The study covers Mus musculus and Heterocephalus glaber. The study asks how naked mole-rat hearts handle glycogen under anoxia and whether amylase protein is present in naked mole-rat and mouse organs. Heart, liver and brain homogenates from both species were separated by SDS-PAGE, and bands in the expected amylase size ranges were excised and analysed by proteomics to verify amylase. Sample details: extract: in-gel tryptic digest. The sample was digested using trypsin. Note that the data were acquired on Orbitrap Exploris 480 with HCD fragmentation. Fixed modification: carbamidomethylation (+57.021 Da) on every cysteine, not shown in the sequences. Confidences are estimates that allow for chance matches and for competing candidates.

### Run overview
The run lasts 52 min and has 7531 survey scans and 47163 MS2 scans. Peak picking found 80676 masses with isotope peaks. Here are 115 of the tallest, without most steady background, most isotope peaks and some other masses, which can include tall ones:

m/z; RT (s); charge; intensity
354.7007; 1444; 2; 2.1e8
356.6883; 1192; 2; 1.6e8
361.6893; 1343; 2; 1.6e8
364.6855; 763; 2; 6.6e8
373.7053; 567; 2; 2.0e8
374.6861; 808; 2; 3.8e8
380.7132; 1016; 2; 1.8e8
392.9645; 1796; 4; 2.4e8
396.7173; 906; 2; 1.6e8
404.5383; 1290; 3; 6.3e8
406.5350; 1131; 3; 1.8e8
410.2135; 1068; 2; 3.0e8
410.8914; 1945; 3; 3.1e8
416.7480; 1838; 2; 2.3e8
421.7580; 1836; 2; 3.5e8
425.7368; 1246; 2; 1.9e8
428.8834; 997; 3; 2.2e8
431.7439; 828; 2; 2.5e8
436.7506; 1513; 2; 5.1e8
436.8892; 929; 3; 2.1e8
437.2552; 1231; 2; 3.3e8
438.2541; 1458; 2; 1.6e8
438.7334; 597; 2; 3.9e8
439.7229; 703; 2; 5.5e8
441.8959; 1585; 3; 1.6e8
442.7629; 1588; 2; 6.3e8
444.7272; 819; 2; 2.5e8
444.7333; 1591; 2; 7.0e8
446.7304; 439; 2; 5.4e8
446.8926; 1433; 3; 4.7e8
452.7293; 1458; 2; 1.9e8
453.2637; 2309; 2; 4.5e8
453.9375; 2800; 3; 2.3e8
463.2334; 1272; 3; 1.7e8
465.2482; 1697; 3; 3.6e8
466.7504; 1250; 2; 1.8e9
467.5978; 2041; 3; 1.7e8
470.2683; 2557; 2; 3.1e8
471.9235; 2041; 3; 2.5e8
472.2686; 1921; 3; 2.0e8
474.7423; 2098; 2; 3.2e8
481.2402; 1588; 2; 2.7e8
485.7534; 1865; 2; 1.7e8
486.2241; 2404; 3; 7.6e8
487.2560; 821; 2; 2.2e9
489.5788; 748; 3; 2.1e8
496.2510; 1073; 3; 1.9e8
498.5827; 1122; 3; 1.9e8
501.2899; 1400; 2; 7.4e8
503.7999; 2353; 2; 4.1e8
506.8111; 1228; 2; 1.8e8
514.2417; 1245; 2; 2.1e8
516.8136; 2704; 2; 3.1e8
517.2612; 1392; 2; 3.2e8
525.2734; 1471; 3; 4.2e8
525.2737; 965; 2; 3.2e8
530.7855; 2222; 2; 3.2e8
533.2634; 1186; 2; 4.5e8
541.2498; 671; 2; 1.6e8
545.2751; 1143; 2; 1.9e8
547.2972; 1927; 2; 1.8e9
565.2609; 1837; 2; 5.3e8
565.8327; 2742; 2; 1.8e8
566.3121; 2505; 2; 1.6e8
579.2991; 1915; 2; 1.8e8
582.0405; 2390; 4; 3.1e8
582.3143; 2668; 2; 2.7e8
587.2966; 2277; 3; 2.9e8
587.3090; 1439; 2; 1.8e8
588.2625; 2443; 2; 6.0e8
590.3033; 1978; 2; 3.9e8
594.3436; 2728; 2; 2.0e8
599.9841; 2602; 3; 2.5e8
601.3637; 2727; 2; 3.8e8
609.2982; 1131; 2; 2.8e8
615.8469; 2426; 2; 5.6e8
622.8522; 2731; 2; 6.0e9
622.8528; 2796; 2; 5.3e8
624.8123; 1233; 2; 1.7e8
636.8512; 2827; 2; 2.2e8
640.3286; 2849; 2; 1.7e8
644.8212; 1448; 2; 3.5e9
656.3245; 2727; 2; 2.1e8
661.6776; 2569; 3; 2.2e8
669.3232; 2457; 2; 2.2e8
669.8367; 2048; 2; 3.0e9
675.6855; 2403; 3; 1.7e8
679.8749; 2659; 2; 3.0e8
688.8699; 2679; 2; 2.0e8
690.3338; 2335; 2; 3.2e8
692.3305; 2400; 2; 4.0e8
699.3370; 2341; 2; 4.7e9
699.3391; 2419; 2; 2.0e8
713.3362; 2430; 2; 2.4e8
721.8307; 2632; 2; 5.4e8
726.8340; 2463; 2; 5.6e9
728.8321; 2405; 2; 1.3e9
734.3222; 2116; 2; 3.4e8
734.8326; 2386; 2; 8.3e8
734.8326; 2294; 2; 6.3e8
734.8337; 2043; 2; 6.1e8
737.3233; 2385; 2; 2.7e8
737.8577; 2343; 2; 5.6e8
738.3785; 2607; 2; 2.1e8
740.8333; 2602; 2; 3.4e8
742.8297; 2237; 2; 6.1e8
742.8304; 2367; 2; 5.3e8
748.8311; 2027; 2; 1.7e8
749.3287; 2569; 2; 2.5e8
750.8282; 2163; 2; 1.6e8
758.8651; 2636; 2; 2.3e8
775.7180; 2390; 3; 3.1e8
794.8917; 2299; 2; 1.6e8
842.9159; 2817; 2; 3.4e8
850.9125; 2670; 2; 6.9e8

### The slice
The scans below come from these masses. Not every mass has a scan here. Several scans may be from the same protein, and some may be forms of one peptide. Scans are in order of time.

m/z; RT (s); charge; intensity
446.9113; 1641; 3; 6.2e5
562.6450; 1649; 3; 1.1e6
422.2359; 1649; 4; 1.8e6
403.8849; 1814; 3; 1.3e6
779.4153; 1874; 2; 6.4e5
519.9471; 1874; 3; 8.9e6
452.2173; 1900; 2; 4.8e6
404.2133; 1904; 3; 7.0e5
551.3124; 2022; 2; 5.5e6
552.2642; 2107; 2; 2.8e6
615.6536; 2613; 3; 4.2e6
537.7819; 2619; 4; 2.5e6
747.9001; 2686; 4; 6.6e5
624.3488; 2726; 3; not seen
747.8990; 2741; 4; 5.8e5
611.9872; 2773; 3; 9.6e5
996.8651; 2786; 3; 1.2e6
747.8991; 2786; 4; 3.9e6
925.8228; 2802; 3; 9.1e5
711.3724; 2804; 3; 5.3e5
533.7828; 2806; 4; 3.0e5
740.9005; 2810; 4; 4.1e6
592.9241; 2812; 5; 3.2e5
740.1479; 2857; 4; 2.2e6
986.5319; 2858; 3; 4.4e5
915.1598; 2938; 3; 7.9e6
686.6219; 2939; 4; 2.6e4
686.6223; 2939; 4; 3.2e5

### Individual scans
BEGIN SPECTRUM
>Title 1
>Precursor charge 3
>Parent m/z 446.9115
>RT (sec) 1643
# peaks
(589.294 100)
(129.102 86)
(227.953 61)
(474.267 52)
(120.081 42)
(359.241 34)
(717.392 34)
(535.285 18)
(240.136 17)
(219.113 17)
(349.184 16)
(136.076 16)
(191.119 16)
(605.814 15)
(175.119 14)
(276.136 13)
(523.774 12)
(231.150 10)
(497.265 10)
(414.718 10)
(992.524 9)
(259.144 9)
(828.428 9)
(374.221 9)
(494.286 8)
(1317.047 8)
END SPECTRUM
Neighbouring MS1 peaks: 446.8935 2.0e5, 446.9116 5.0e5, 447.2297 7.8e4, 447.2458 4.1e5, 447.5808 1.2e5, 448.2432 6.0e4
Peptide call: KFAFQKN(+0.98)DLAR (0.99)
Source protein: Long-chain-fatty-acid--CoA ligase (Acsl5, A0AAX6SIW0, Heterocephalus glaber)
Identified fragments: [(175.119, "y1"), (359.241, "y3"), (474.267, "y4"), (589.294, "y5"), (717.392, "y6"), (992.524, "y8"), (605.814, "y10++"), (828.428, "y7-NH3"), (414.718, "y7-NH3++"), (259.144, "b2-NH3"), (191.119, "internal FA-CO"), (219.113, "internal FA"), (276.136, "internal FQ"), (120.081, "F immonium")]

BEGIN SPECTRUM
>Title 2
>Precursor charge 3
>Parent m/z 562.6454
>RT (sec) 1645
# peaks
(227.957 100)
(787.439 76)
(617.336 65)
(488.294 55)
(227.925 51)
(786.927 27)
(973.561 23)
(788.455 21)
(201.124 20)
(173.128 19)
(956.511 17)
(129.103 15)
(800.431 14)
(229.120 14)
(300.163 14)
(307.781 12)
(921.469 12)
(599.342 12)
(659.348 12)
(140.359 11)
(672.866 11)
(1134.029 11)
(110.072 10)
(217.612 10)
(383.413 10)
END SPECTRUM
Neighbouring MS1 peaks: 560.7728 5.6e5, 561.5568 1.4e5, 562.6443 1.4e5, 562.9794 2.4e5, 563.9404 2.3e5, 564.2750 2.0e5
Peptide call: IDLDKQSVGIEGGARK (0.99)
Source protein: Long-chain-fatty-acid--CoA ligase (Acsl5, A0AAX6SIW0, Heterocephalus glaber)
Identified fragments: [(488.294, "y5"), (617.336, "y6"), (787.439, "y8"), (973.561, "y10"), (672.866, "y13++"), (786.927, "y15++"), (229.120, "b2"), (956.511, "b9"), (129.103, "y1-H2O"), (300.163, "y6-H2O++"), (201.124, "a2")]

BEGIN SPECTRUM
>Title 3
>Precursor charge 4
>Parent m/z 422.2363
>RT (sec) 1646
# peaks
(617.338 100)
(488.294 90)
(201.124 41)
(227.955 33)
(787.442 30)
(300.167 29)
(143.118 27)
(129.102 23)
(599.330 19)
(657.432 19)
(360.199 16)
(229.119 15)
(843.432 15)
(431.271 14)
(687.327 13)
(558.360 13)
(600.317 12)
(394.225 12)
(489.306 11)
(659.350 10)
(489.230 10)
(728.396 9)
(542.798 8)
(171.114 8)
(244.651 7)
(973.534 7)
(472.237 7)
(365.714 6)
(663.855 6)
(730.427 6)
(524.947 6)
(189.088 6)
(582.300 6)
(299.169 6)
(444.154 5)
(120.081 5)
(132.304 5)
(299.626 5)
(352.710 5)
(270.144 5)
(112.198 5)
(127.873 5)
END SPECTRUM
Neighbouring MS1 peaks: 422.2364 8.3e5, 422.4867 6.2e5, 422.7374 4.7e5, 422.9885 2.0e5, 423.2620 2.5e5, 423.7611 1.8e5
Same neutral mass as scan 2, in a different charge state and at about the same time. Recurring here: scan 2's b2, y5, y6 and y8.
Peptide call: IDLDKQSVGIEGGARK (0.99)
Source protein: Long-chain-fatty-acid--CoA ligase (Acsl5, A0AAX6SIW0, Heterocephalus glaber)
Identified fragments: [(431.271, "y4"), (488.294, "y5"), (244.651, "y5++"), (617.338, "y6"), (730.427, "y7"), (365.714, "y7++"), (787.442, "y8"), (394.225, "y8++"), (973.534, "y10"), (524.947, "y15+++"), (229.119, "b2"), (129.102, "y1-H2O"), (599.330, "y6-H2O"), (600.317, "y6-NH3"), (300.167, "y6-H2O++"), (542.798, "y11-NH3++"), (663.855, "y13-H2O++"), (201.124, "a2"), (143.118, "internal GI-CO"), (171.114, "internal GI"), (472.237, "internal DLDK")]

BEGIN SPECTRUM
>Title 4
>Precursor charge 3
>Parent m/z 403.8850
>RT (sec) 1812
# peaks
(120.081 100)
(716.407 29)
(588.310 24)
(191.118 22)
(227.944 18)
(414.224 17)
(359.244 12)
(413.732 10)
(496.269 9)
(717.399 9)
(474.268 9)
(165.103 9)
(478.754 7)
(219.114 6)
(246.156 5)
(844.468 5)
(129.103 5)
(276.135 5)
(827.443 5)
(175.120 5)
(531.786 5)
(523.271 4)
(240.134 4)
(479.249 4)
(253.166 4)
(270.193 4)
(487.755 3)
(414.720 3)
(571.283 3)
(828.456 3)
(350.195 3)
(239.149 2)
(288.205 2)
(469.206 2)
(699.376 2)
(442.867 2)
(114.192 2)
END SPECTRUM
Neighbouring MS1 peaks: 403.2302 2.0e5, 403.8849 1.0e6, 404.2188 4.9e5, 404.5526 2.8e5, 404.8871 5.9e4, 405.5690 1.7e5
Relative to scan 1, the neutral mass is about 129.08 Da lighter. Recurring here: scan 1's y1, y3 and y4. Moved by the same mass: scan 1's y6 to 588.310 (y5 here).
Peptide call: FAFQKNDLAR (0.99)
Source protein: Long-chain-fatty-acid--CoA ligase (Acsl5, A0AAX6SIW0, Heterocephalus glaber)
Identified fragments: [(175.120, "y1"), (246.156, "y2"), (359.244, "y3"), (474.268, "y4"), (588.310, "y5"), (716.407, "y6"), (844.468, "y7"), (496.269, "y8++"), (531.786, "y9++"), (219.114, "b2"), (571.283, "y5-NH3"), (699.376, "y6-NH3"), (350.195, "y6-NH3++"), (827.443, "y7-NH3"), (413.732, "y7-H2O++"), (414.224, "y7-NH3++"), (487.755, "y8-NH3++"), (523.271, "y9-NH3++"), (191.118, "a2"), (276.135, "internal FQ"), (120.081, "F immonium")]

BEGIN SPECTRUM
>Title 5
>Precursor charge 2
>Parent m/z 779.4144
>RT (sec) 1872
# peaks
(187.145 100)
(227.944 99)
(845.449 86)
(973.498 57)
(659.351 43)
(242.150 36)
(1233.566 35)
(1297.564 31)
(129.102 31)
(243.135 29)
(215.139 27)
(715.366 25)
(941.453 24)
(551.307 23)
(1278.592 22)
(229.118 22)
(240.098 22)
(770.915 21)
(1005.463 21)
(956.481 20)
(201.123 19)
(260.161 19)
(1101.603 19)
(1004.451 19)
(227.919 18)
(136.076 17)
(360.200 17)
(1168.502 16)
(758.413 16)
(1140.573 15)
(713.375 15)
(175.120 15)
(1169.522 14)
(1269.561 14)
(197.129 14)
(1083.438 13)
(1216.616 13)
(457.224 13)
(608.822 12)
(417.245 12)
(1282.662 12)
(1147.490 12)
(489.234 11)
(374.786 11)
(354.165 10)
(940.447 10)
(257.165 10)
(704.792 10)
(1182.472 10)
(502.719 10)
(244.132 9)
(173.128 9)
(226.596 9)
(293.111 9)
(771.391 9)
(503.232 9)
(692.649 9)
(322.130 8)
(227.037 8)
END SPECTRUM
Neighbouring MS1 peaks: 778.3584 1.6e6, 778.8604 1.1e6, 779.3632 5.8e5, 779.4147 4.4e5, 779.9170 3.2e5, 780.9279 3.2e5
Against scan 2, the neutral mass is about 128.10 Da lighter. Shared peaks include scan 2's b2. Shifted by that mass, divided by the ion's charge: scan 2's y5 to 360.200 (y4 here), y6 to 489.234 (y5 here), y8 to 659.351 (y7 here), y10 to 845.449 (y9 here), y13++ to 608.822 (y12++ here).
Peptide call: IDLDKQSVGIEGGAR (0.99)
Source protein: Long-chain-fatty-acid--CoA ligase (Acsl5, A0AAX6SIW0, Heterocephalus glaber)
Identified fragments: [(175.120, "y1"), (360.200, "y4"), (489.234, "y5"), (659.351, "y7"), (758.413, "y8"), (845.449, "y9"), (973.498, "y10"), (1101.603, "y11"), (551.307, "y11++"), (1216.616, "y12"), (608.822, "y12++"), (229.118, "b2"), (457.224, "b4"), (713.375, "b6"), (956.481, "y10-NH3"), (201.123, "a2"), (770.915, "precursor-NH3++")]

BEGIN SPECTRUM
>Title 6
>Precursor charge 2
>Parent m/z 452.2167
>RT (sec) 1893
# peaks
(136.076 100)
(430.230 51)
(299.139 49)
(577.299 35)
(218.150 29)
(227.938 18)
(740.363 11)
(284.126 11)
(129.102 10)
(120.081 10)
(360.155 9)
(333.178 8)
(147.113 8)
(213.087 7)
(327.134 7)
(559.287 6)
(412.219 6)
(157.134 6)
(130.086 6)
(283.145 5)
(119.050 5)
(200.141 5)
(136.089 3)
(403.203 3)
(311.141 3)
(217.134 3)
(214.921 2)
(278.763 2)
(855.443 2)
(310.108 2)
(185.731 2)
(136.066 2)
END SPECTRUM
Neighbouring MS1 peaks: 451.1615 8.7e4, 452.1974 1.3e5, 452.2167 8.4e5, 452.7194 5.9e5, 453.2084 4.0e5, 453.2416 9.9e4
Peptide call: YYFPDAK (0.99)
Source protein: Long-chain-fatty-acid--CoA ligase (Acsl5, A0AAX6SIW0, Heterocephalus glaber)
Identified fragments: [(147.113, "y1"), (218.150, "y2"), (333.178, "y3"), (430.230, "y4"), (577.299, "y5"), (740.363, "y6"), (327.134, "b2"), (129.102, "y1-H2O"), (130.086, "y1-NH3"), (200.141, "y2-H2O"), (412.219, "y4-H2O"), (559.287, "y5-H2O"), (299.139, "a2"), (213.087, "internal PD"), (283.145, "internal YF-CO"), (284.126, "internal PDA"), (311.141, "internal YF"), (360.155, "internal FPD"), (120.081, "F immonium"), (136.076, "Y immonium")]

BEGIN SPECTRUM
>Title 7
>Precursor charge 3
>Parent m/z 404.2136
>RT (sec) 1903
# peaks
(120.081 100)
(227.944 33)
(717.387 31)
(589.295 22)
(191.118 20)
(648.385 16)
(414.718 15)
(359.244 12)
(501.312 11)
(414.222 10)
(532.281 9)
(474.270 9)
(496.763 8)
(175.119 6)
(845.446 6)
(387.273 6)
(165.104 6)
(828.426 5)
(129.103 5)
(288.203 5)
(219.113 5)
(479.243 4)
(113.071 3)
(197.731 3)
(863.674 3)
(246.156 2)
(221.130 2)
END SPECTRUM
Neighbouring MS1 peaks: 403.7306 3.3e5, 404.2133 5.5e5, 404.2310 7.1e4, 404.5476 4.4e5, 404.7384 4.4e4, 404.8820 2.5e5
Against scan 4, this peptide measures about 0.99 Da heavier. Shared peaks include that scan's b2, y1, y2, y3 and y4. Shifted by that mass, divided by the ion's charge: scan 4's y5 to 589.295, y6 to 717.387, y7 to 845.446, y8++ to 496.763, y9++ to 532.281.
Peptide call: FAFQKN(+0.98)DLAR (0.99)
Source protein: Long-chain-fatty-acid--CoA ligase (Acsl5, A0AAX6SIW0, Heterocephalus glaber)
Identified fragments: [(175.119, "y1"), (246.156, "y2"), (359.244, "y3"), (474.270, "y4"), (589.295, "y5"), (717.387, "y6"), (845.446, "y7"), (496.763, "y8++"), (532.281, "y9++"), (219.113, "b2"), (828.426, "y7-NH3"), (414.222, "y7-H2O++"), (414.718, "y7-NH3++"), (191.118, "a2"), (120.081, "F immonium")]

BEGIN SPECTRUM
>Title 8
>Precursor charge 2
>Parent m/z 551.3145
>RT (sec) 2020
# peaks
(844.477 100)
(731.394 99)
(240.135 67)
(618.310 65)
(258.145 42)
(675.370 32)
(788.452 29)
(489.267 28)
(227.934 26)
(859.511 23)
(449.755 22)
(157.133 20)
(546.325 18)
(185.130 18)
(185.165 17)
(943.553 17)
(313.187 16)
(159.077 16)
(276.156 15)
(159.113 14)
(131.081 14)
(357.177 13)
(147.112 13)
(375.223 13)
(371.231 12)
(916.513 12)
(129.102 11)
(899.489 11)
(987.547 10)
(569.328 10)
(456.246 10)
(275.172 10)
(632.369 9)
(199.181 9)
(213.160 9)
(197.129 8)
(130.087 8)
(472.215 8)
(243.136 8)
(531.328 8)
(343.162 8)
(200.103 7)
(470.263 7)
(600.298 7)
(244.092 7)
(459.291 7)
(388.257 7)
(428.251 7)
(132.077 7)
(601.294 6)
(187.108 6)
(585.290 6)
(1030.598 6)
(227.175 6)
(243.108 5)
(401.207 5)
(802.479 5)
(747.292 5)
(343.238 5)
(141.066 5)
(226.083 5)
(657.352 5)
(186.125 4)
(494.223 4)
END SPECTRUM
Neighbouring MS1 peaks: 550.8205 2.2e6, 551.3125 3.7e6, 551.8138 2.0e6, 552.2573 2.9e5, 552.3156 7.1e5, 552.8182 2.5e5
Peptide call: ASVLIENVEK (0.99)
Source protein: Long-chain-fatty-acid--CoA ligase (Acsl5, A0AAX6SIW0, Heterocephalus glaber)
Identified fragments: [(147.112, "y1"), (276.156, "y2"), (375.223, "y3"), (489.267, "y4"), (618.310, "y5"), (731.394, "y6"), (844.477, "y7"), (943.553, "y8"), (159.077, "b2"), (258.145, "b3"), (371.231, "b4"), (129.102, "y1-H2O"), (130.087, "y1-NH3"), (600.298, "y5-H2O"), (141.066, "b2-H2O"), (240.135, "b3-H2O"), (131.081, "a2"), (159.113, "internal SV-CO"), (185.165, "internal VL-CO"), (187.108, "internal SV"), (199.181, "internal LI-CO"), (213.160, "internal VL"), (226.083, "internal EN-H2O"), (227.175, "internal LI"), (243.136, "internal IE"), (244.092, "internal EN"), (343.162, "internal ENV"), (357.177, "internal IEN"), (456.246, "internal IENV"), (470.263, "internal LIEN")]
Apparently also in the isolation window: LAQLESALQK, 2+, precursor 550.82. Ions: b2 185.130, y2 275.172, b3 313.187, y3 388.257, y4 459.291, y5 546.325, y6 675.370, y7 788.452, y8 916.513, y9 987.547

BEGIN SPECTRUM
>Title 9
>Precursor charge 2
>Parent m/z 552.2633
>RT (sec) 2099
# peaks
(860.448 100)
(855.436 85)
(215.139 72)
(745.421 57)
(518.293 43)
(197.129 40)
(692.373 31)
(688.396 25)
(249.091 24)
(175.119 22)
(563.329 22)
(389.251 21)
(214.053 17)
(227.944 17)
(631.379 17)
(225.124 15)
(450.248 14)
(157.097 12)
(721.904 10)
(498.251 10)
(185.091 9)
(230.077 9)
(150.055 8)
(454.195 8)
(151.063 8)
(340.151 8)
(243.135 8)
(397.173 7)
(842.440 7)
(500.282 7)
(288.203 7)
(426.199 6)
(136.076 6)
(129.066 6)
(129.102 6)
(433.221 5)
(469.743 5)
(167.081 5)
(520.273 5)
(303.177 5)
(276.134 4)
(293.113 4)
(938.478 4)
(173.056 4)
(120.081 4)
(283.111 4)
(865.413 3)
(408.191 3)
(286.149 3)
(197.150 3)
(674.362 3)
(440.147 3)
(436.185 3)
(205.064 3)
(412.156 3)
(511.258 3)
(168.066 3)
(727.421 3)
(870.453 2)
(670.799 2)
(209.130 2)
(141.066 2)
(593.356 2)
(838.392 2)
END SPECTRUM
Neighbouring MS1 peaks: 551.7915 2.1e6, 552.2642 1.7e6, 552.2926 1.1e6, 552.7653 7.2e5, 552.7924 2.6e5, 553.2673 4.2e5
Peptide call: TM(+15.99)YEIFQR (0.99)
Source protein: Long-chain-fatty-acid--CoA ligase (Acsl5, A0AAX6SIW0, Heterocephalus glaber)
Identified fragments: [(175.119, "y1"), (303.177, "y2"), (450.248, "y3"), (563.329, "y4"), (692.373, "y5"), (855.436, "y6"), (249.091, "b2"), (412.156, "b3"), (286.149, "y2-NH3"), (433.221, "y3-NH3"), (674.362, "y5-H2O"), (938.478, "y7-CH4SO"), (185.091, "b2-CH4SO"), (865.413, "b7-CH4SO"), (440.147, "internal M(+15.99)YE"), (120.081, "F immonium"), (136.076, "Y immonium")]
Apparently also in the isolation window: EIDGGLETLR, 2+, precursor 551.79. Ions: b2 243.135, y2 288.203, y3 389.251, y4 518.293, y5 631.379, y6 688.396, y7 745.421, y8 860.448

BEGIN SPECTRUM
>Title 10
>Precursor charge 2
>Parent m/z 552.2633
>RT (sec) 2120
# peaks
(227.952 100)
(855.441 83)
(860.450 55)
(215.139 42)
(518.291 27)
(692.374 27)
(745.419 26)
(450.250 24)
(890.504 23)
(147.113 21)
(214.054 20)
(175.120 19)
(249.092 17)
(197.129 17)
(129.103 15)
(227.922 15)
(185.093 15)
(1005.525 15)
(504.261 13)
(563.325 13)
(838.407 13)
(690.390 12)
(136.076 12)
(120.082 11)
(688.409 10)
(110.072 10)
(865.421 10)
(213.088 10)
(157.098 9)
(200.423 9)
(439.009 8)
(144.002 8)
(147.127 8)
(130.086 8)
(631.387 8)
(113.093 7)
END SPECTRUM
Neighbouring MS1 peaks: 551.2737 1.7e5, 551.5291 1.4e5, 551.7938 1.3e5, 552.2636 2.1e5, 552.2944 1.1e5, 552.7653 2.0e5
Same precursor as scan 9 and at about the same time. Shared peaks include scan 9's b2, y1, y3, y4, y5 and y6.
Peptide call: TM(+15.99)YEIFQR (0.99)
Source protein: Long-chain-fatty-acid--CoA ligase (Acsl5, A0AAX6SIW0, Heterocephalus glaber)
Identified fragments: [(175.120, "y1"), (450.250, "y3"), (563.325, "y4"), (692.374, "y5"), (855.441, "y6"), (249.092, "b2"), (838.407, "y6-NH3"), (185.093, "b2-CH4SO"), (120.082, "F immonium"), (136.076, "Y immonium")]

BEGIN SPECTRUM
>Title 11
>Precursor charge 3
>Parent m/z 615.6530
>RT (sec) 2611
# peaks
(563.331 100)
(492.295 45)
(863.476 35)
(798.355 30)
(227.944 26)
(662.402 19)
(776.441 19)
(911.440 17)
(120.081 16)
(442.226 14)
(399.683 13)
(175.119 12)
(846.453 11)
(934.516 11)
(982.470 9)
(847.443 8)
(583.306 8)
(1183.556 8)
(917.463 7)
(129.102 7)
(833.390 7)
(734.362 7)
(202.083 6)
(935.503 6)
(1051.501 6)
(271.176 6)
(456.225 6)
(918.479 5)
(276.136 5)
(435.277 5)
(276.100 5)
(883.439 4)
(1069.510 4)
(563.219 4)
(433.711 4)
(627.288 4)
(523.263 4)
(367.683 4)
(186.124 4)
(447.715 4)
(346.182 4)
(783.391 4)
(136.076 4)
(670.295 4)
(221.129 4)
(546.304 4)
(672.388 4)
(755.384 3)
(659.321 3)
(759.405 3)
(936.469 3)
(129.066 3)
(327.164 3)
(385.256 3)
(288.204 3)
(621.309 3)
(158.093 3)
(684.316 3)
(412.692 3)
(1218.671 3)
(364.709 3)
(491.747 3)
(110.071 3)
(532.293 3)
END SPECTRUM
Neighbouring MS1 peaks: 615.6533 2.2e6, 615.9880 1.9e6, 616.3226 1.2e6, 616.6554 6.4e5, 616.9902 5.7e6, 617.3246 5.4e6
Peptide call: GAM(+15.99)LTHGNIASNVAGFLR (0.99)
Source protein: Long-chain-fatty-acid--CoA ligase (Acsl5, A0AAX6SIW0, Heterocephalus glaber)
Identified fragments: [(175.119, "y1"), (288.204, "y2"), (435.277, "y3"), (492.295, "y4"), (563.331, "y5"), (662.402, "y6"), (776.441, "y7"), (863.476, "y8"), (934.516, "y9"), (1218.671, "y12"), (129.066, "b2"), (276.100, "b3"), (627.288, "b6"), (684.316, "b7"), (798.355, "b8"), (399.683, "b8++"), (911.440, "b9"), (456.225, "b9++"), (982.470, "b10"), (491.747, "b10++"), (1069.510, "b11"), (1183.556, "b12"), (158.093, "y1-NH3"), (271.176, "y2-NH3"), (546.304, "y5-NH3"), (846.453, "y8-NH3"), (734.362, "b8-CH4SO"), (847.443, "b9-CH4SO"), (447.715, "b9-NH3++"), (918.479, "b10-CH4SO"), (1051.501, "b11-H2O"), (202.083, "internal SN"), (276.136, "internal AGF"), (110.071, "H immonium"), (120.081, "F immonium")]

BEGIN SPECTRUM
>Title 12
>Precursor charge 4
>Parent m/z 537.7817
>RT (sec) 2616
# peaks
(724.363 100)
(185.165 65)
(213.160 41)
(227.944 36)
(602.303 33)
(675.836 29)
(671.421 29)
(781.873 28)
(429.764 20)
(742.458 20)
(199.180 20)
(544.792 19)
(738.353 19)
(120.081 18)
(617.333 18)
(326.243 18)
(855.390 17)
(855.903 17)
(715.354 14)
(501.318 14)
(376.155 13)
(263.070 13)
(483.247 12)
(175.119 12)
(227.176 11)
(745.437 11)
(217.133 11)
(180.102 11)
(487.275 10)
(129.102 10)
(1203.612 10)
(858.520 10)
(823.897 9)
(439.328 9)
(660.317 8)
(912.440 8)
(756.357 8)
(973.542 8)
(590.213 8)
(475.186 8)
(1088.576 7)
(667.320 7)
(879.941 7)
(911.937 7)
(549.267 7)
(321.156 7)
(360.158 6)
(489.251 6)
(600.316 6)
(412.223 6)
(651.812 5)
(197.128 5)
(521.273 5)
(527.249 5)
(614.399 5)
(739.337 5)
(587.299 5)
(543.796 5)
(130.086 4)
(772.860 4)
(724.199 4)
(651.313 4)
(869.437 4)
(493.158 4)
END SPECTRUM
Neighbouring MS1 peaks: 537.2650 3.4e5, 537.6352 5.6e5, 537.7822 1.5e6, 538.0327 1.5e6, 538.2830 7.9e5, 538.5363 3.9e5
Peptide call: LVILM(+15.99)DPFDDDLKQRGEK (0.99)
Source protein: Long-chain-fatty-acid--CoA ligase (Acsl5, A0AAX6SIW0, Heterocephalus glaber)
Identified fragments: [(617.333, "y5"), (745.437, "y6"), (858.520, "y7"), (429.764, "y7++"), (973.542, "y8"), (487.275, "y8++"), (1088.576, "y9"), (544.792, "y9++"), (1203.612, "y10"), (602.303, "y10++"), (675.836, "y11++"), (724.363, "y12++"), (483.247, "y12+++"), (781.873, "y13++"), (855.390, "y14++"), (911.937, "y15++"), (213.160, "b2"), (326.243, "b3"), (439.328, "b4"), (129.102, "y1-H2O"), (130.086, "y1-NH3"), (600.316, "y5-NH3"), (667.320, "y11-NH3++"), (715.354, "y12-H2O++"), (772.860, "y13-H2O++"), (879.941, "y15-CH4SO++"), (185.165, "a2"), (199.180, "internal IL-CO"), (227.176, "internal IL"), (263.070, "internal M(+15.99)D"), (360.158, "internal DPF"), (376.155, "internal LM(+15.99)D"), (475.186, "internal DPFD"), (493.158, "internal FDDD"), (590.213, "internal PFDDD"), (120.081, "F immonium"), (912.440, "y15++ iso1")]

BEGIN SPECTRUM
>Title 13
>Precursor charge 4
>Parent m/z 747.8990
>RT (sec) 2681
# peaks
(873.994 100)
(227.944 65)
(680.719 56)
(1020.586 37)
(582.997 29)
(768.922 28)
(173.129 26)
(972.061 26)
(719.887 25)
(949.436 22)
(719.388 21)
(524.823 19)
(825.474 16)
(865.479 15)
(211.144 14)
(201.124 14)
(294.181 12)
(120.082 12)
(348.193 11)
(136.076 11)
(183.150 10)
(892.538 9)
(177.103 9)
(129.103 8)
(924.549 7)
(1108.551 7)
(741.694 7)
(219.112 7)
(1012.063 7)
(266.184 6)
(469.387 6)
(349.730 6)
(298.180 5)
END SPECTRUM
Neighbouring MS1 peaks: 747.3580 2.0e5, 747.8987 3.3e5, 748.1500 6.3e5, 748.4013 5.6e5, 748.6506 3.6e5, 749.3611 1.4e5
Peptide call: SIFASAENEPPVPLVGNW(+31.99)RPPQPLKGR (0.40); alternatively other (0.60)
Source protein: Carbonic anhydrase (CA3, A0A0P6IYI5, Heterocephalus glaber), if the peptide is right
Identified fragments: [(892.538, "y8"), (298.180, "y8+++"), (524.823, "y9++"), (719.388, "y12++"), (768.922, "y13++"), (825.474, "y14++"), (873.994, "y15++"), (582.997, "y15+++"), (972.061, "y17++"), (1020.586, "y18++"), (680.719, "y18+++"), (201.124, "b2"), (348.193, "b3"), (949.436, "b9"), (865.479, "y15-NH3++"), (1012.063, "y18-NH3++"), (173.129, "a2"), (183.150, "internal PL-CO"), (211.144, "internal PL"), (219.112, "internal FA"), (294.181, "internal PPV"), (120.082, "F immonium"), (719.887, "y12++ iso1")]

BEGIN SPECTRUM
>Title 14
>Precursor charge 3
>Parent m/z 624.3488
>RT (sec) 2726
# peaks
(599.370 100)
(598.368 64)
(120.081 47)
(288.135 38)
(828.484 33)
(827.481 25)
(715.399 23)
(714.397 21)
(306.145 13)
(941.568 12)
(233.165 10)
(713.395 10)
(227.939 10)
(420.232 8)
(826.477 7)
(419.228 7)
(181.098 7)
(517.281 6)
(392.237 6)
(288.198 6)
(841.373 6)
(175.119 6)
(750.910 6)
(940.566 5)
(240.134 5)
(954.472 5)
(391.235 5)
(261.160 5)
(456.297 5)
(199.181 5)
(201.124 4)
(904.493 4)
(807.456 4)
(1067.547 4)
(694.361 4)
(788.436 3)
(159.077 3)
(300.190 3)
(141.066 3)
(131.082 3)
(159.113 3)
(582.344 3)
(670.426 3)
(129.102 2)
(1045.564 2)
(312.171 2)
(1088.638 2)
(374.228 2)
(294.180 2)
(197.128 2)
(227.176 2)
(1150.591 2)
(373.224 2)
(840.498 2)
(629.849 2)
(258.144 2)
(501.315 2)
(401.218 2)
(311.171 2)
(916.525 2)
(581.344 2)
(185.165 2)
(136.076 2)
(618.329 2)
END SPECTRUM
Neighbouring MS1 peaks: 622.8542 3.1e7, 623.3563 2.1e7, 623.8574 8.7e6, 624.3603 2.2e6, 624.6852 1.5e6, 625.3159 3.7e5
Against scan 8, the neutral mass is about 769.41 Da heavier. Recurring here: that scan's b2 and b3. Shifted by that mass: scan 8's y1 to 916.525 (y8 here), y2 to 1045.564 (y9 here).
Peptide call: ASVLIENVEKGLTPCLK (0.99)
Source protein: Long-chain-fatty-acid--CoA ligase (Acsl5, A0AAX6SIW0, Heterocephalus glaber)
Identified fragments: [(420.232, "y3"), (517.281, "y4"), (618.329, "y5"), (788.436, "y7"), (916.525, "y8"), (1045.564, "y9"), (629.849, "y11++"), (694.361, "y12++"), (750.910, "y13++"), (807.456, "y14++"), (159.077, "b2"), (258.144, "b3"), (826.477, "b8"), (129.102, "y1-H2O"), (713.395, "y6-H2O"), (714.397, "y6-NH3"), (141.066, "b2-H2O"), (240.134, "b3-H2O"), (131.082, "a2")]

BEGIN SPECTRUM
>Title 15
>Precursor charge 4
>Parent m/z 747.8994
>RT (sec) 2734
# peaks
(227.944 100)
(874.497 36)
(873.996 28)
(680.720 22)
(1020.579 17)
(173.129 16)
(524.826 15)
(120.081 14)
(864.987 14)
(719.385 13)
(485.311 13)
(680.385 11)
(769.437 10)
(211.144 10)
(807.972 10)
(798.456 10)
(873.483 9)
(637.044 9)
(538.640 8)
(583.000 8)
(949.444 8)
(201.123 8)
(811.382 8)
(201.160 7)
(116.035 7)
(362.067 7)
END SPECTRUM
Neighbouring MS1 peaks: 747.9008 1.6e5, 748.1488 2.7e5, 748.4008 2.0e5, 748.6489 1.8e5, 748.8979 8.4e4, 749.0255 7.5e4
Peptide call: SIFASAENEPPVPLVGNW(+31.99)RPPQPLKGR (0.35); alternatively other (0.65)
Source protein: Carbonic anhydrase (CA3, A0A0P6IYI5, Heterocephalus glaber), if the peptide is right
Identified fragments: [(524.826, "y9++"), (719.385, "y12++"), (873.996, "y15++"), (583.000, "y15+++"), (1020.579, "y18++"), (680.720, "y18+++"), (201.123, "b2"), (949.444, "b9"), (173.129, "a2"), (120.081, "F immonium"), (874.497, "y15++ iso1")]

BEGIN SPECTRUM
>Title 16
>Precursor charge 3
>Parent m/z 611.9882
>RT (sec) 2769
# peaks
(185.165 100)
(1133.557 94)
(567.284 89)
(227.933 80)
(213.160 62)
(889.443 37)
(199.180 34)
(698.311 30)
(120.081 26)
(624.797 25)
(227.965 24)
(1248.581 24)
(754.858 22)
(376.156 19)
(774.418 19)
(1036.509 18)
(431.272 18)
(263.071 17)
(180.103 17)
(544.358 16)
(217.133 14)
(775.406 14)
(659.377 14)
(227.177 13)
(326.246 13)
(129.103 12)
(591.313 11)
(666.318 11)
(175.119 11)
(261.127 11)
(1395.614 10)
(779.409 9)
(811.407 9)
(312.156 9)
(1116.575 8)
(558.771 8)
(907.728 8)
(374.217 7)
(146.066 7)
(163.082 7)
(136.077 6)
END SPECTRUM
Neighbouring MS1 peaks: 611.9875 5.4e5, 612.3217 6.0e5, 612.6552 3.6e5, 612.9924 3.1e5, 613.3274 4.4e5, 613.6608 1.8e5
Relative to scan 12, this peptide measures about 314.15 Da lighter. Shared peaks include that scan's b2 and b3. Moved by the same mass: that scan's y6 to 431.272 (y3 here), y7 to 544.358 (y4 here), y8 to 659.377 (y5 here), y9 to 774.418 (y6 here), y10 to 889.443 (y7 here).
Peptide call: LVILM(+15.99)DPFDDDLKQR (0.99)
Source protein: Long-chain-fatty-acid--CoA ligase (Acsl5, A0AAX6SIW0, Heterocephalus glaber)
Identified fragments: [(175.119, "y1"), (431.272, "y3"), (544.358, "y4"), (659.377, "y5"), (774.418, "y6"), (889.443, "y7"), (1036.509, "y8"), (1133.557, "y9"), (567.284, "y9++"), (1248.581, "y10"), (624.797, "y10++"), (1395.614, "y11"), (698.311, "y11++"), (754.858, "y12++"), (811.407, "y13++"), (213.160, "b2"), (326.246, "b3"), (558.771, "y9-NH3++"), (666.318, "y11-CH4SO++"), (185.165, "a2"), (199.180, "internal IL-CO"), (227.177, "internal IL"), (261.127, "internal LM(+15.99)"), (263.071, "internal M(+15.99)D"), (376.156, "internal LM(+15.99)D"), (120.081, "F immonium")]

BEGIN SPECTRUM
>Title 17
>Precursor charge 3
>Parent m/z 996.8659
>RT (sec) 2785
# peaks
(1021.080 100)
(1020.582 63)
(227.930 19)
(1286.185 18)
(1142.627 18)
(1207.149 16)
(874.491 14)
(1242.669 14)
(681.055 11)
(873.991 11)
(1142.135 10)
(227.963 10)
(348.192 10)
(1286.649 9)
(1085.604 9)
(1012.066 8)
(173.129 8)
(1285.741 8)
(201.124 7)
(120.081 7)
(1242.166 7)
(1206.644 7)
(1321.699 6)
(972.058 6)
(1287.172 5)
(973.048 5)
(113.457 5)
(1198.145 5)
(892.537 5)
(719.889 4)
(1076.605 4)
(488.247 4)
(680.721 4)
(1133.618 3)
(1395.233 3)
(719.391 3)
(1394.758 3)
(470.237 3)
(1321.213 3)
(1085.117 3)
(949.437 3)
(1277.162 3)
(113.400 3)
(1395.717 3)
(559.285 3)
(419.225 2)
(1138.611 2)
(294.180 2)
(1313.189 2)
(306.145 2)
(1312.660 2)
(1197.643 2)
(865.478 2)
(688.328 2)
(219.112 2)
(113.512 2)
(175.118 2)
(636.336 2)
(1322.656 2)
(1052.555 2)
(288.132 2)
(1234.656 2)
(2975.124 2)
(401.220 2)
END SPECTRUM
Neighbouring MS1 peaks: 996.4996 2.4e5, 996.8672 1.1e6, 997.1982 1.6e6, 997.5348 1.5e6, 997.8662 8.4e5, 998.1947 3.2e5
Peptide call: SIFASAENEPPVPLVGNW(+31.99)RPPQPLKGR (0.85); alternatively other (0.15)
Source protein: Carbonic anhydrase (CA3, A0A0P6IYI5, Heterocephalus glaber)
Identified fragments: [(175.118, "y1"), (892.537, "y8"), (719.391, "y12++"), (873.991, "y15++"), (972.058, "y17++"), (1020.582, "y18++"), (1085.117, "y19++"), (1142.135, "y20++"), (1206.644, "y21++"), (1242.166, "y22++"), (1321.213, "y24++"), (201.124, "b2"), (348.192, "b3"), (419.225, "b4"), (949.437, "b9"), (865.478, "y15-NH3++"), (1012.066, "y18-NH3++"), (1076.605, "y19-NH3++"), (1133.618, "y20-NH3++"), (1197.643, "y21-H2O++"), (1198.145, "y21-NH3++"), (1277.162, "y23-NH3++"), (1312.660, "y24-NH3++"), (401.220, "b4-H2O"), (488.247, "b5-H2O"), (559.285, "b6-H2O"), (688.328, "b7-H2O"), (173.129, "a2"), (294.180, "internal PPV"), (306.145, "internal FAS"), (120.081, "F immonium"), (719.889, "y12++ iso1"), (874.491, "y15++ iso1"), (1021.080, "y18++ iso1"), (1142.627, "y20++ iso1"), (1207.149, "y21++ iso1"), (1242.669, "y22++ iso1")]

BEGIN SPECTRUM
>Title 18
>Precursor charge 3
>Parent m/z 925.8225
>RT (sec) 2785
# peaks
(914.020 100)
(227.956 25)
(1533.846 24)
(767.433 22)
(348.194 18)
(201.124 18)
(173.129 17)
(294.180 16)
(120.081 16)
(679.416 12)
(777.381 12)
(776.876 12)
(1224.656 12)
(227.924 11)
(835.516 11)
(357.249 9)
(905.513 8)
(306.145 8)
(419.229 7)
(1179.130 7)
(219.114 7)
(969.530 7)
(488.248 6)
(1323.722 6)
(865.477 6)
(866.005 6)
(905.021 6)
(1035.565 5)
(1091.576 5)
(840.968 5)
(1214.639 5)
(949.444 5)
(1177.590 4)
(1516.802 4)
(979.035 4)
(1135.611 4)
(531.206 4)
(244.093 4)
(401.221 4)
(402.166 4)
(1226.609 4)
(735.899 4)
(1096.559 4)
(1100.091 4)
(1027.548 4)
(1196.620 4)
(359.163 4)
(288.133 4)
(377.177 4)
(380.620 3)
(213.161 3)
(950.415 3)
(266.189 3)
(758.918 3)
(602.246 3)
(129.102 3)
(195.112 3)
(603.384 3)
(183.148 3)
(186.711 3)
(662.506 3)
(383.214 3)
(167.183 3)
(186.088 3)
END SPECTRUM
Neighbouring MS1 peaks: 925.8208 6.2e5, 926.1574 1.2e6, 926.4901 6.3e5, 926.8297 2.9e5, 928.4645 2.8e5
Compared with scan 17, this peptide measures about 213.13 Da lighter. Recurring here: scan 17's b2, b3, b4 and b9. Shifted by that mass, divided by the ion's charge: scan 17's y8 to 679.416 (y6 here), y15++ to 767.433 (y13++ here), y18++ to 914.020 (y16++ here), y20++ to 1035.565 (y18++ here), y21++ to 1100.091 (y19++ here).
Peptide call: SIFASAENEPPVPLVGNW(+31.99)RPPQPLK (0.85); alternatively other (0.15)
Source protein: Carbonic anhydrase (CA3, A0A0P6IYI5, Heterocephalus glaber)
Identified fragments: [(357.249, "y3"), (679.416, "y6"), (835.516, "y7"), (1224.656, "y10"), (1323.722, "y11"), (1533.846, "y13"), (767.433, "y13++"), (914.020, "y16++"), (1035.565, "y18++"), (1100.091, "y19++"), (1135.611, "y20++"), (1179.130, "y21++"), (1214.639, "y22++"), (201.124, "b2"), (348.194, "b3"), (419.229, "b4"), (949.444, "b9"), (129.102, "y1-H2O"), (758.918, "y13-NH3++"), (905.513, "y16-NH3++"), (969.530, "y17-H2O++"), (1091.576, "y19-NH3++"), (401.221, "b4-H2O"), (488.248, "b5-H2O"), (173.129, "a2"), (195.112, "internal PP"), (213.161, "internal LV"), (219.114, "internal FA"), (244.093, "internal EN"), (288.133, "internal FAS-H2O"), (294.180, "internal PPV"), (306.145, "internal FAS"), (402.166, "internal SAEN"), (120.081, "F immonium")]

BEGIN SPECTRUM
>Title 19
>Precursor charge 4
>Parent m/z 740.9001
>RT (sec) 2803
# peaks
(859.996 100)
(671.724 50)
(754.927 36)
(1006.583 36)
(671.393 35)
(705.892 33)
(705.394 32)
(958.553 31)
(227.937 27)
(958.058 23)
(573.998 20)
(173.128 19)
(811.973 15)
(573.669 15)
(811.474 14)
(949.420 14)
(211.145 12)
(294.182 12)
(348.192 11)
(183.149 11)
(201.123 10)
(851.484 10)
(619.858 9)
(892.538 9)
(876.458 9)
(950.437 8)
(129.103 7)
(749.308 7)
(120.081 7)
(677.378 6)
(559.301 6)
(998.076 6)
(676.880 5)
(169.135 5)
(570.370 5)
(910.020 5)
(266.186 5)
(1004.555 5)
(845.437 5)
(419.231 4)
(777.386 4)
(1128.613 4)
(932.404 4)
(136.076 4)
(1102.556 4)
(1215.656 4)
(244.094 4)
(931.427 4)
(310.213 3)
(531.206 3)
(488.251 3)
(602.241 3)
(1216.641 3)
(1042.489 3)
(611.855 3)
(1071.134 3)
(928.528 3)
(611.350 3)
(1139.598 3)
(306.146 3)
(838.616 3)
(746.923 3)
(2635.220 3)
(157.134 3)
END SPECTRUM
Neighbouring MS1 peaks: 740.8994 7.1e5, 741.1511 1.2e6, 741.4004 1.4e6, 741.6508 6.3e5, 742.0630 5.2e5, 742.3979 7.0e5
Relative to scan 17, this peptide measures about 28.00 Da lighter. Recurring here: that scan's b2, b3, b4, b9 and y8. Moved by the same mass, divided by the ion's charge: scan 17's y12++ to 705.394, y15++ to 859.996, y17++ to 958.058, y18++ to 1006.583.
Peptide call: SIFASAENEPPVPLVGNW(+3.99)RPPQPLKGR (0.85); alternatively other (0.15)
Source protein: Carbonic anhydrase (CA3, A0A0P6IYI5, Heterocephalus glaber)
Identified fragments: [(570.370, "y5"), (892.538, "y8"), (619.858, "y10++"), (676.880, "y11++"), (705.394, "y12++"), (754.927, "y13++"), (811.474, "y14++"), (859.996, "y15++"), (573.669, "y15+++"), (958.058, "y17++"), (1006.583, "y18++"), (671.393, "y18+++"), (201.123, "b2"), (348.192, "b3"), (419.231, "b4"), (949.420, "b9"), (611.350, "y10-NH3++"), (851.484, "y15-NH3++"), (998.076, "y18-NH3++"), (488.251, "b5-H2O"), (931.427, "b9-H2O"), (932.404, "b9-NH3"), (173.128, "a2"), (183.149, "internal PL-CO"), (211.145, "internal PL"), (244.094, "internal EN"), (294.182, "internal PPV"), (306.146, "internal FAS"), (310.213, "internal VPL"), (120.081, "F immonium"), (611.855, "y10-NH3++ iso1"), (671.724, "y18+++ iso1"), (677.378, "y11++ iso1"), (705.892, "y12++ iso1"), (811.973, "y14++ iso1"), (958.553, "y17++ iso1")]

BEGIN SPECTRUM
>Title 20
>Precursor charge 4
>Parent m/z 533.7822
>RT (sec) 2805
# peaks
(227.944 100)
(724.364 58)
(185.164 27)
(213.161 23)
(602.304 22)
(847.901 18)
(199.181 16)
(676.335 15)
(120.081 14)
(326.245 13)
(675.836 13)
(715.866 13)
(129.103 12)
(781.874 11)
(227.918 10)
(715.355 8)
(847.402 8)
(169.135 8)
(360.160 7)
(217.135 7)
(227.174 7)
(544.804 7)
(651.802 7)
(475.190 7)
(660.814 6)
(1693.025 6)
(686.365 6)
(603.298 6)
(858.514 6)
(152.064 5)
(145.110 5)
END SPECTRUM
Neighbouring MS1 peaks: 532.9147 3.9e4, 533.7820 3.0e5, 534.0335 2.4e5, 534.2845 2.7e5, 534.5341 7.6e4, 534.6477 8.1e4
Against scan 12, this peptide measures about 16.00 Da lighter. Shared peaks include that scan's b2, b3, y7, y10++, y11++, y12++ and y13++. Shifted by that mass, divided by the ion's charge: that scan's y14++ to 847.402.
Peptide call: LVILMDPFDDDLKQRGEK (0.90)
Source protein: Long-chain-fatty-acid--CoA ligase (Acsl5, A0AAX6SIW0, Heterocephalus glaber)
Identified fragments: [(858.514, "y7"), (602.304, "y10++"), (675.836, "y11++"), (724.364, "y12++"), (781.874, "y13++"), (847.402, "y14++"), (213.161, "b2"), (326.245, "b3"), (129.103, "y1-H2O"), (715.355, "y12-H2O++"), (185.164, "a2"), (199.181, "internal IL-CO"), (227.174, "internal IL"), (360.160, "internal LMD"), (120.081, "F immonium"), (676.335, "y11++ iso1")]

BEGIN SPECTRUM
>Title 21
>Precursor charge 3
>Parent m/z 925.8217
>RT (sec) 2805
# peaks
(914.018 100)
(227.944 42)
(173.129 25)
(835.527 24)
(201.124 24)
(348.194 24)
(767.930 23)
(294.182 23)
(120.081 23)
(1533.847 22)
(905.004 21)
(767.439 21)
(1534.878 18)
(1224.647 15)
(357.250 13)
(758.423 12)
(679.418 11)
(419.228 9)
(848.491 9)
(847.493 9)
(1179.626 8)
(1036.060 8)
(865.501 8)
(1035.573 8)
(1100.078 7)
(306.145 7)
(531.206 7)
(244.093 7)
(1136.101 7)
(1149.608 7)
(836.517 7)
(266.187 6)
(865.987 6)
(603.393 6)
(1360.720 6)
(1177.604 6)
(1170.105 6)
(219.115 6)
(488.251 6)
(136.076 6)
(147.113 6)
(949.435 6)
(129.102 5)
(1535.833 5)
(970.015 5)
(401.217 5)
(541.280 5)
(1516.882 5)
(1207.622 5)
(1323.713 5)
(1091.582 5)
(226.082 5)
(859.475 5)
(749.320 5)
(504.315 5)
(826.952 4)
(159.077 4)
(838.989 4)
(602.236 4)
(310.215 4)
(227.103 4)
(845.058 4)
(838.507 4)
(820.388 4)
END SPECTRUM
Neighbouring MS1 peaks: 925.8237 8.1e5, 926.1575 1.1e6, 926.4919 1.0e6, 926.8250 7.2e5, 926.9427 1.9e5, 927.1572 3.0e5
The same precursor as scan 18 and at about the same time. Shared peaks include that scan's y7, y10, y11, y13, y13++, y16++, y18++ and y19++.
Peptide call: SIFASAENEPPVPLVGNW(+31.99)RPPQPLK (0.85); alternatively other (0.15)
Source protein: Carbonic anhydrase (CA3, A0A0P6IYI5, Heterocephalus glaber)
Identified fragments: [(147.113, "y1"), (357.250, "y3"), (679.418, "y6"), (835.527, "y7"), (1224.647, "y10"), (1323.713, "y11"), (1533.847, "y13"), (767.439, "y13++"), (865.501, "y15++"), (914.018, "y16++"), (1035.573, "y18++"), (1100.078, "y19++"), (201.124, "b2"), (348.194, "b3"), (419.228, "b4"), (820.388, "b8"), (949.435, "b9"), (129.102, "y1-H2O"), (1207.622, "y10-NH3"), (970.015, "y17-NH3++"), (1091.582, "y19-NH3++"), (1170.105, "y21-H2O++"), (401.217, "b4-H2O"), (488.251, "b5-H2O"), (173.129, "a2"), (159.077, "internal AS"), (219.115, "internal FA"), (226.082, "internal EN-H2O"), (227.103, "internal EP"), (244.093, "internal EN"), (294.182, "internal PPV"), (306.145, "internal FAS"), (310.215, "internal VPL"), (120.081, "F immonium")]

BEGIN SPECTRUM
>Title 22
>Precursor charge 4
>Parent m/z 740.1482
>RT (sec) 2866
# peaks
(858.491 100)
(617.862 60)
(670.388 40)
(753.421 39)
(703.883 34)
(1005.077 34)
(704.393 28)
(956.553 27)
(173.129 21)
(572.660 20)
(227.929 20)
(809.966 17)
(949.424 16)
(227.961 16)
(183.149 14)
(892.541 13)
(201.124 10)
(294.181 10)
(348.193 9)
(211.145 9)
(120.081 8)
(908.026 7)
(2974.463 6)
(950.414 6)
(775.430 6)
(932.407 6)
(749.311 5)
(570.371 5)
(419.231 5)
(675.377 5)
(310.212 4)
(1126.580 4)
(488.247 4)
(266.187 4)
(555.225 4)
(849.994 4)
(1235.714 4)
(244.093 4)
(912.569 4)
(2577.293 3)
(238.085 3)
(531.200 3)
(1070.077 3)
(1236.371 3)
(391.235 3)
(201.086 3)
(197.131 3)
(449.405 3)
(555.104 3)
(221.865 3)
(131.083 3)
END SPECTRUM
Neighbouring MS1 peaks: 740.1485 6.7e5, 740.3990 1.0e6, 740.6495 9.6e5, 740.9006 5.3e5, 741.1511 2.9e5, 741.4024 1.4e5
Relative to scan 19, the neutral mass is about 3.01 Da lighter. Recurring here: scan 19's b2, b3, b4, b9, y5 and y8. Moved by the same mass, divided by the ion's charge: that scan's y11++ to 675.377, y12++ to 703.883, y13++ to 753.421, y14++ to 809.966, y15++ to 858.491.
Peptide call: SIFASAENEPPVPLVGN(+0.98)WRPPQPLKGR (0.99)
Source protein: Carbonic anhydrase (CA3, A0A0P6IYI5, Heterocephalus glaber)
Identified fragments: [(570.371, "y5"), (892.541, "y8"), (617.862, "y10++"), (675.377, "y11++"), (703.883, "y12++"), (753.421, "y13++"), (809.966, "y14++"), (858.491, "y15++"), (572.660, "y15+++"), (908.026, "y16++"), (956.553, "y17++"), (1005.077, "y18++"), (670.388, "y18+++"), (201.124, "b2"), (348.193, "b3"), (419.231, "b4"), (949.424, "b9"), (488.247, "b5-H2O"), (932.407, "b9-NH3"), (173.129, "a2"), (391.235, "a4"), (183.149, "internal PL-CO"), (197.131, "internal PV"), (201.086, "internal AE"), (211.145, "internal PL"), (244.093, "internal EN"), (294.181, "internal PPV"), (310.212, "internal VPL"), (120.081, "F immonium")]

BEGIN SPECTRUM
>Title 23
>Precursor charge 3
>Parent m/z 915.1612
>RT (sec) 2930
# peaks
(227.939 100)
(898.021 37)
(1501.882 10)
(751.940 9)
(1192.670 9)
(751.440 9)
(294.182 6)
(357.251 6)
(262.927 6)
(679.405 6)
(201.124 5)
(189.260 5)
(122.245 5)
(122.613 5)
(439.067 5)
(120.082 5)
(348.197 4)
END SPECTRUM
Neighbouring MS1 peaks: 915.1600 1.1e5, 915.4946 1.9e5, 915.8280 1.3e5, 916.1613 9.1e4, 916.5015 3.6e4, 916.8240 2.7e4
Compared with scan 21, the neutral mass is about 31.98 Da lighter. The peaks in common include that scan's b2, b3, y3 and y6. Moved by the same mass, divided by the ion's charge: that scan's y10 to 1192.670, y13 to 1501.882, y13++ to 751.440, y16++ to 898.021.
Peptide call: SIFASAENEPPVPLVGNWRPPQPLK (0.90)
Source protein: Carbonic anhydrase (CA3, A0A0P6IYI5, Heterocephalus glaber)
Identified fragments: [(357.251, "y3"), (679.405, "y6"), (1192.670, "y10"), (1501.882, "y13"), (751.440, "y13++"), (898.021, "y16++"), (201.124, "b2"), (348.197, "b3"), (294.182, "internal PPV"), (120.082, "F immonium"), (751.940, "y13++ iso1")]

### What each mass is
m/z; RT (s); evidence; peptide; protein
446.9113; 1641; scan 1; KFAFQKN(+0.98)DLAR; Acsl5
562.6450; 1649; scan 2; IDLDKQSVGIEGGARK; Acsl5
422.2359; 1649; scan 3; IDLDKQSVGIEGGARK; Acsl5
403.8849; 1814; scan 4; FAFQKNDLAR; Acsl5
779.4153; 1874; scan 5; IDLDKQSVGIEGGAR; Acsl5
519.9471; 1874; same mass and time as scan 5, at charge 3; IDLDKQSVGIEGGAR; Acsl5
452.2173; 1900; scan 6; YYFPDAK; Acsl5
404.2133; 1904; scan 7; FAFQKN(+0.98)DLAR; Acsl5
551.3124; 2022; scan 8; ASVLIENVEK; Acsl5
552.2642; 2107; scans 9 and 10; TM(+15.99)YEIFQR; Acsl5
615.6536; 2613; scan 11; GAM(+15.99)LTHGNIASNVAGFLR; Acsl5
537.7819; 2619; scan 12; LVILM(+15.99)DPFDDDLKQRGEK; Acsl5
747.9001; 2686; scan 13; SIFASAENEPPVPLVGNW(+31.99)RPPQPLKGR (only a guess); CA3, if the peptide is right
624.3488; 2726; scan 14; ASVLIENVEKGLTPCLK; Acsl5
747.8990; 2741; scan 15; SIFASAENEPPVPLVGNW(+31.99)RPPQPLKGR (only a guess); CA3, if the peptide is right
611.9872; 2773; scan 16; LVILM(+15.99)DPFDDDLKQR; Acsl5
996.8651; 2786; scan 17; SIFASAENEPPVPLVGNW(+31.99)RPPQPLKGR; CA3
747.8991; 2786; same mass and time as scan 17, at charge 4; SIFASAENEPPVPLVGNW(+31.99)RPPQPLKGR; CA3
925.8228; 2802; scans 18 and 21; SIFASAENEPPVPLVGNW(+31.99)RPPQPLK; CA3
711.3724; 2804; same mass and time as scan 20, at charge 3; LVILMDPFDDDLKQRGEK; Acsl5
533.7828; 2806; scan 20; LVILMDPFDDDLKQRGEK; Acsl5
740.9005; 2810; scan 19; SIFASAENEPPVPLVGNW(+3.99)RPPQPLKGR; CA3
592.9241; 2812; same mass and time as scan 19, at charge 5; SIFASAENEPPVPLVGNW(+3.99)RPPQPLKGR; CA3
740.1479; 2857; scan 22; SIFASAENEPPVPLVGN(+0.98)WRPPQPLKGR; CA3
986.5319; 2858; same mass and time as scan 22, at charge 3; SIFASAENEPPVPLVGN(+0.98)WRPPQPLKGR; CA3
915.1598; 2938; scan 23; SIFASAENEPPVPLVGNWRPPQPLK; CA3
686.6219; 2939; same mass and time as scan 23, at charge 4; SIFASAENEPPVPLVGNWRPPQPLK; CA3
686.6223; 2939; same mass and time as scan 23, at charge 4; SIFASAENEPPVPLVGNWRPPQPLK; CA3

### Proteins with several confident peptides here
- Scans 1, 2, 3, 4, 5, 6, 7, 8, 9, 10, 11, 12, 14, 16 and 20: 11 peptides of Long-chain-fatty-acid--CoA ligase (Acsl5, A0AAX6SIW0, Heterocephalus glaber). These scans cover residues 83-123, 231-265 and 310-327 of its 723 residues.
- Scans 17, 18, 19, 21, 22 and 23: 2 peptides of Carbonic anhydrase (CA3, A0A0P6IYI5, Heterocephalus glaber). These scans cover residues 262-288 of its 295 residues. Scans 13 and 15 may belong here too.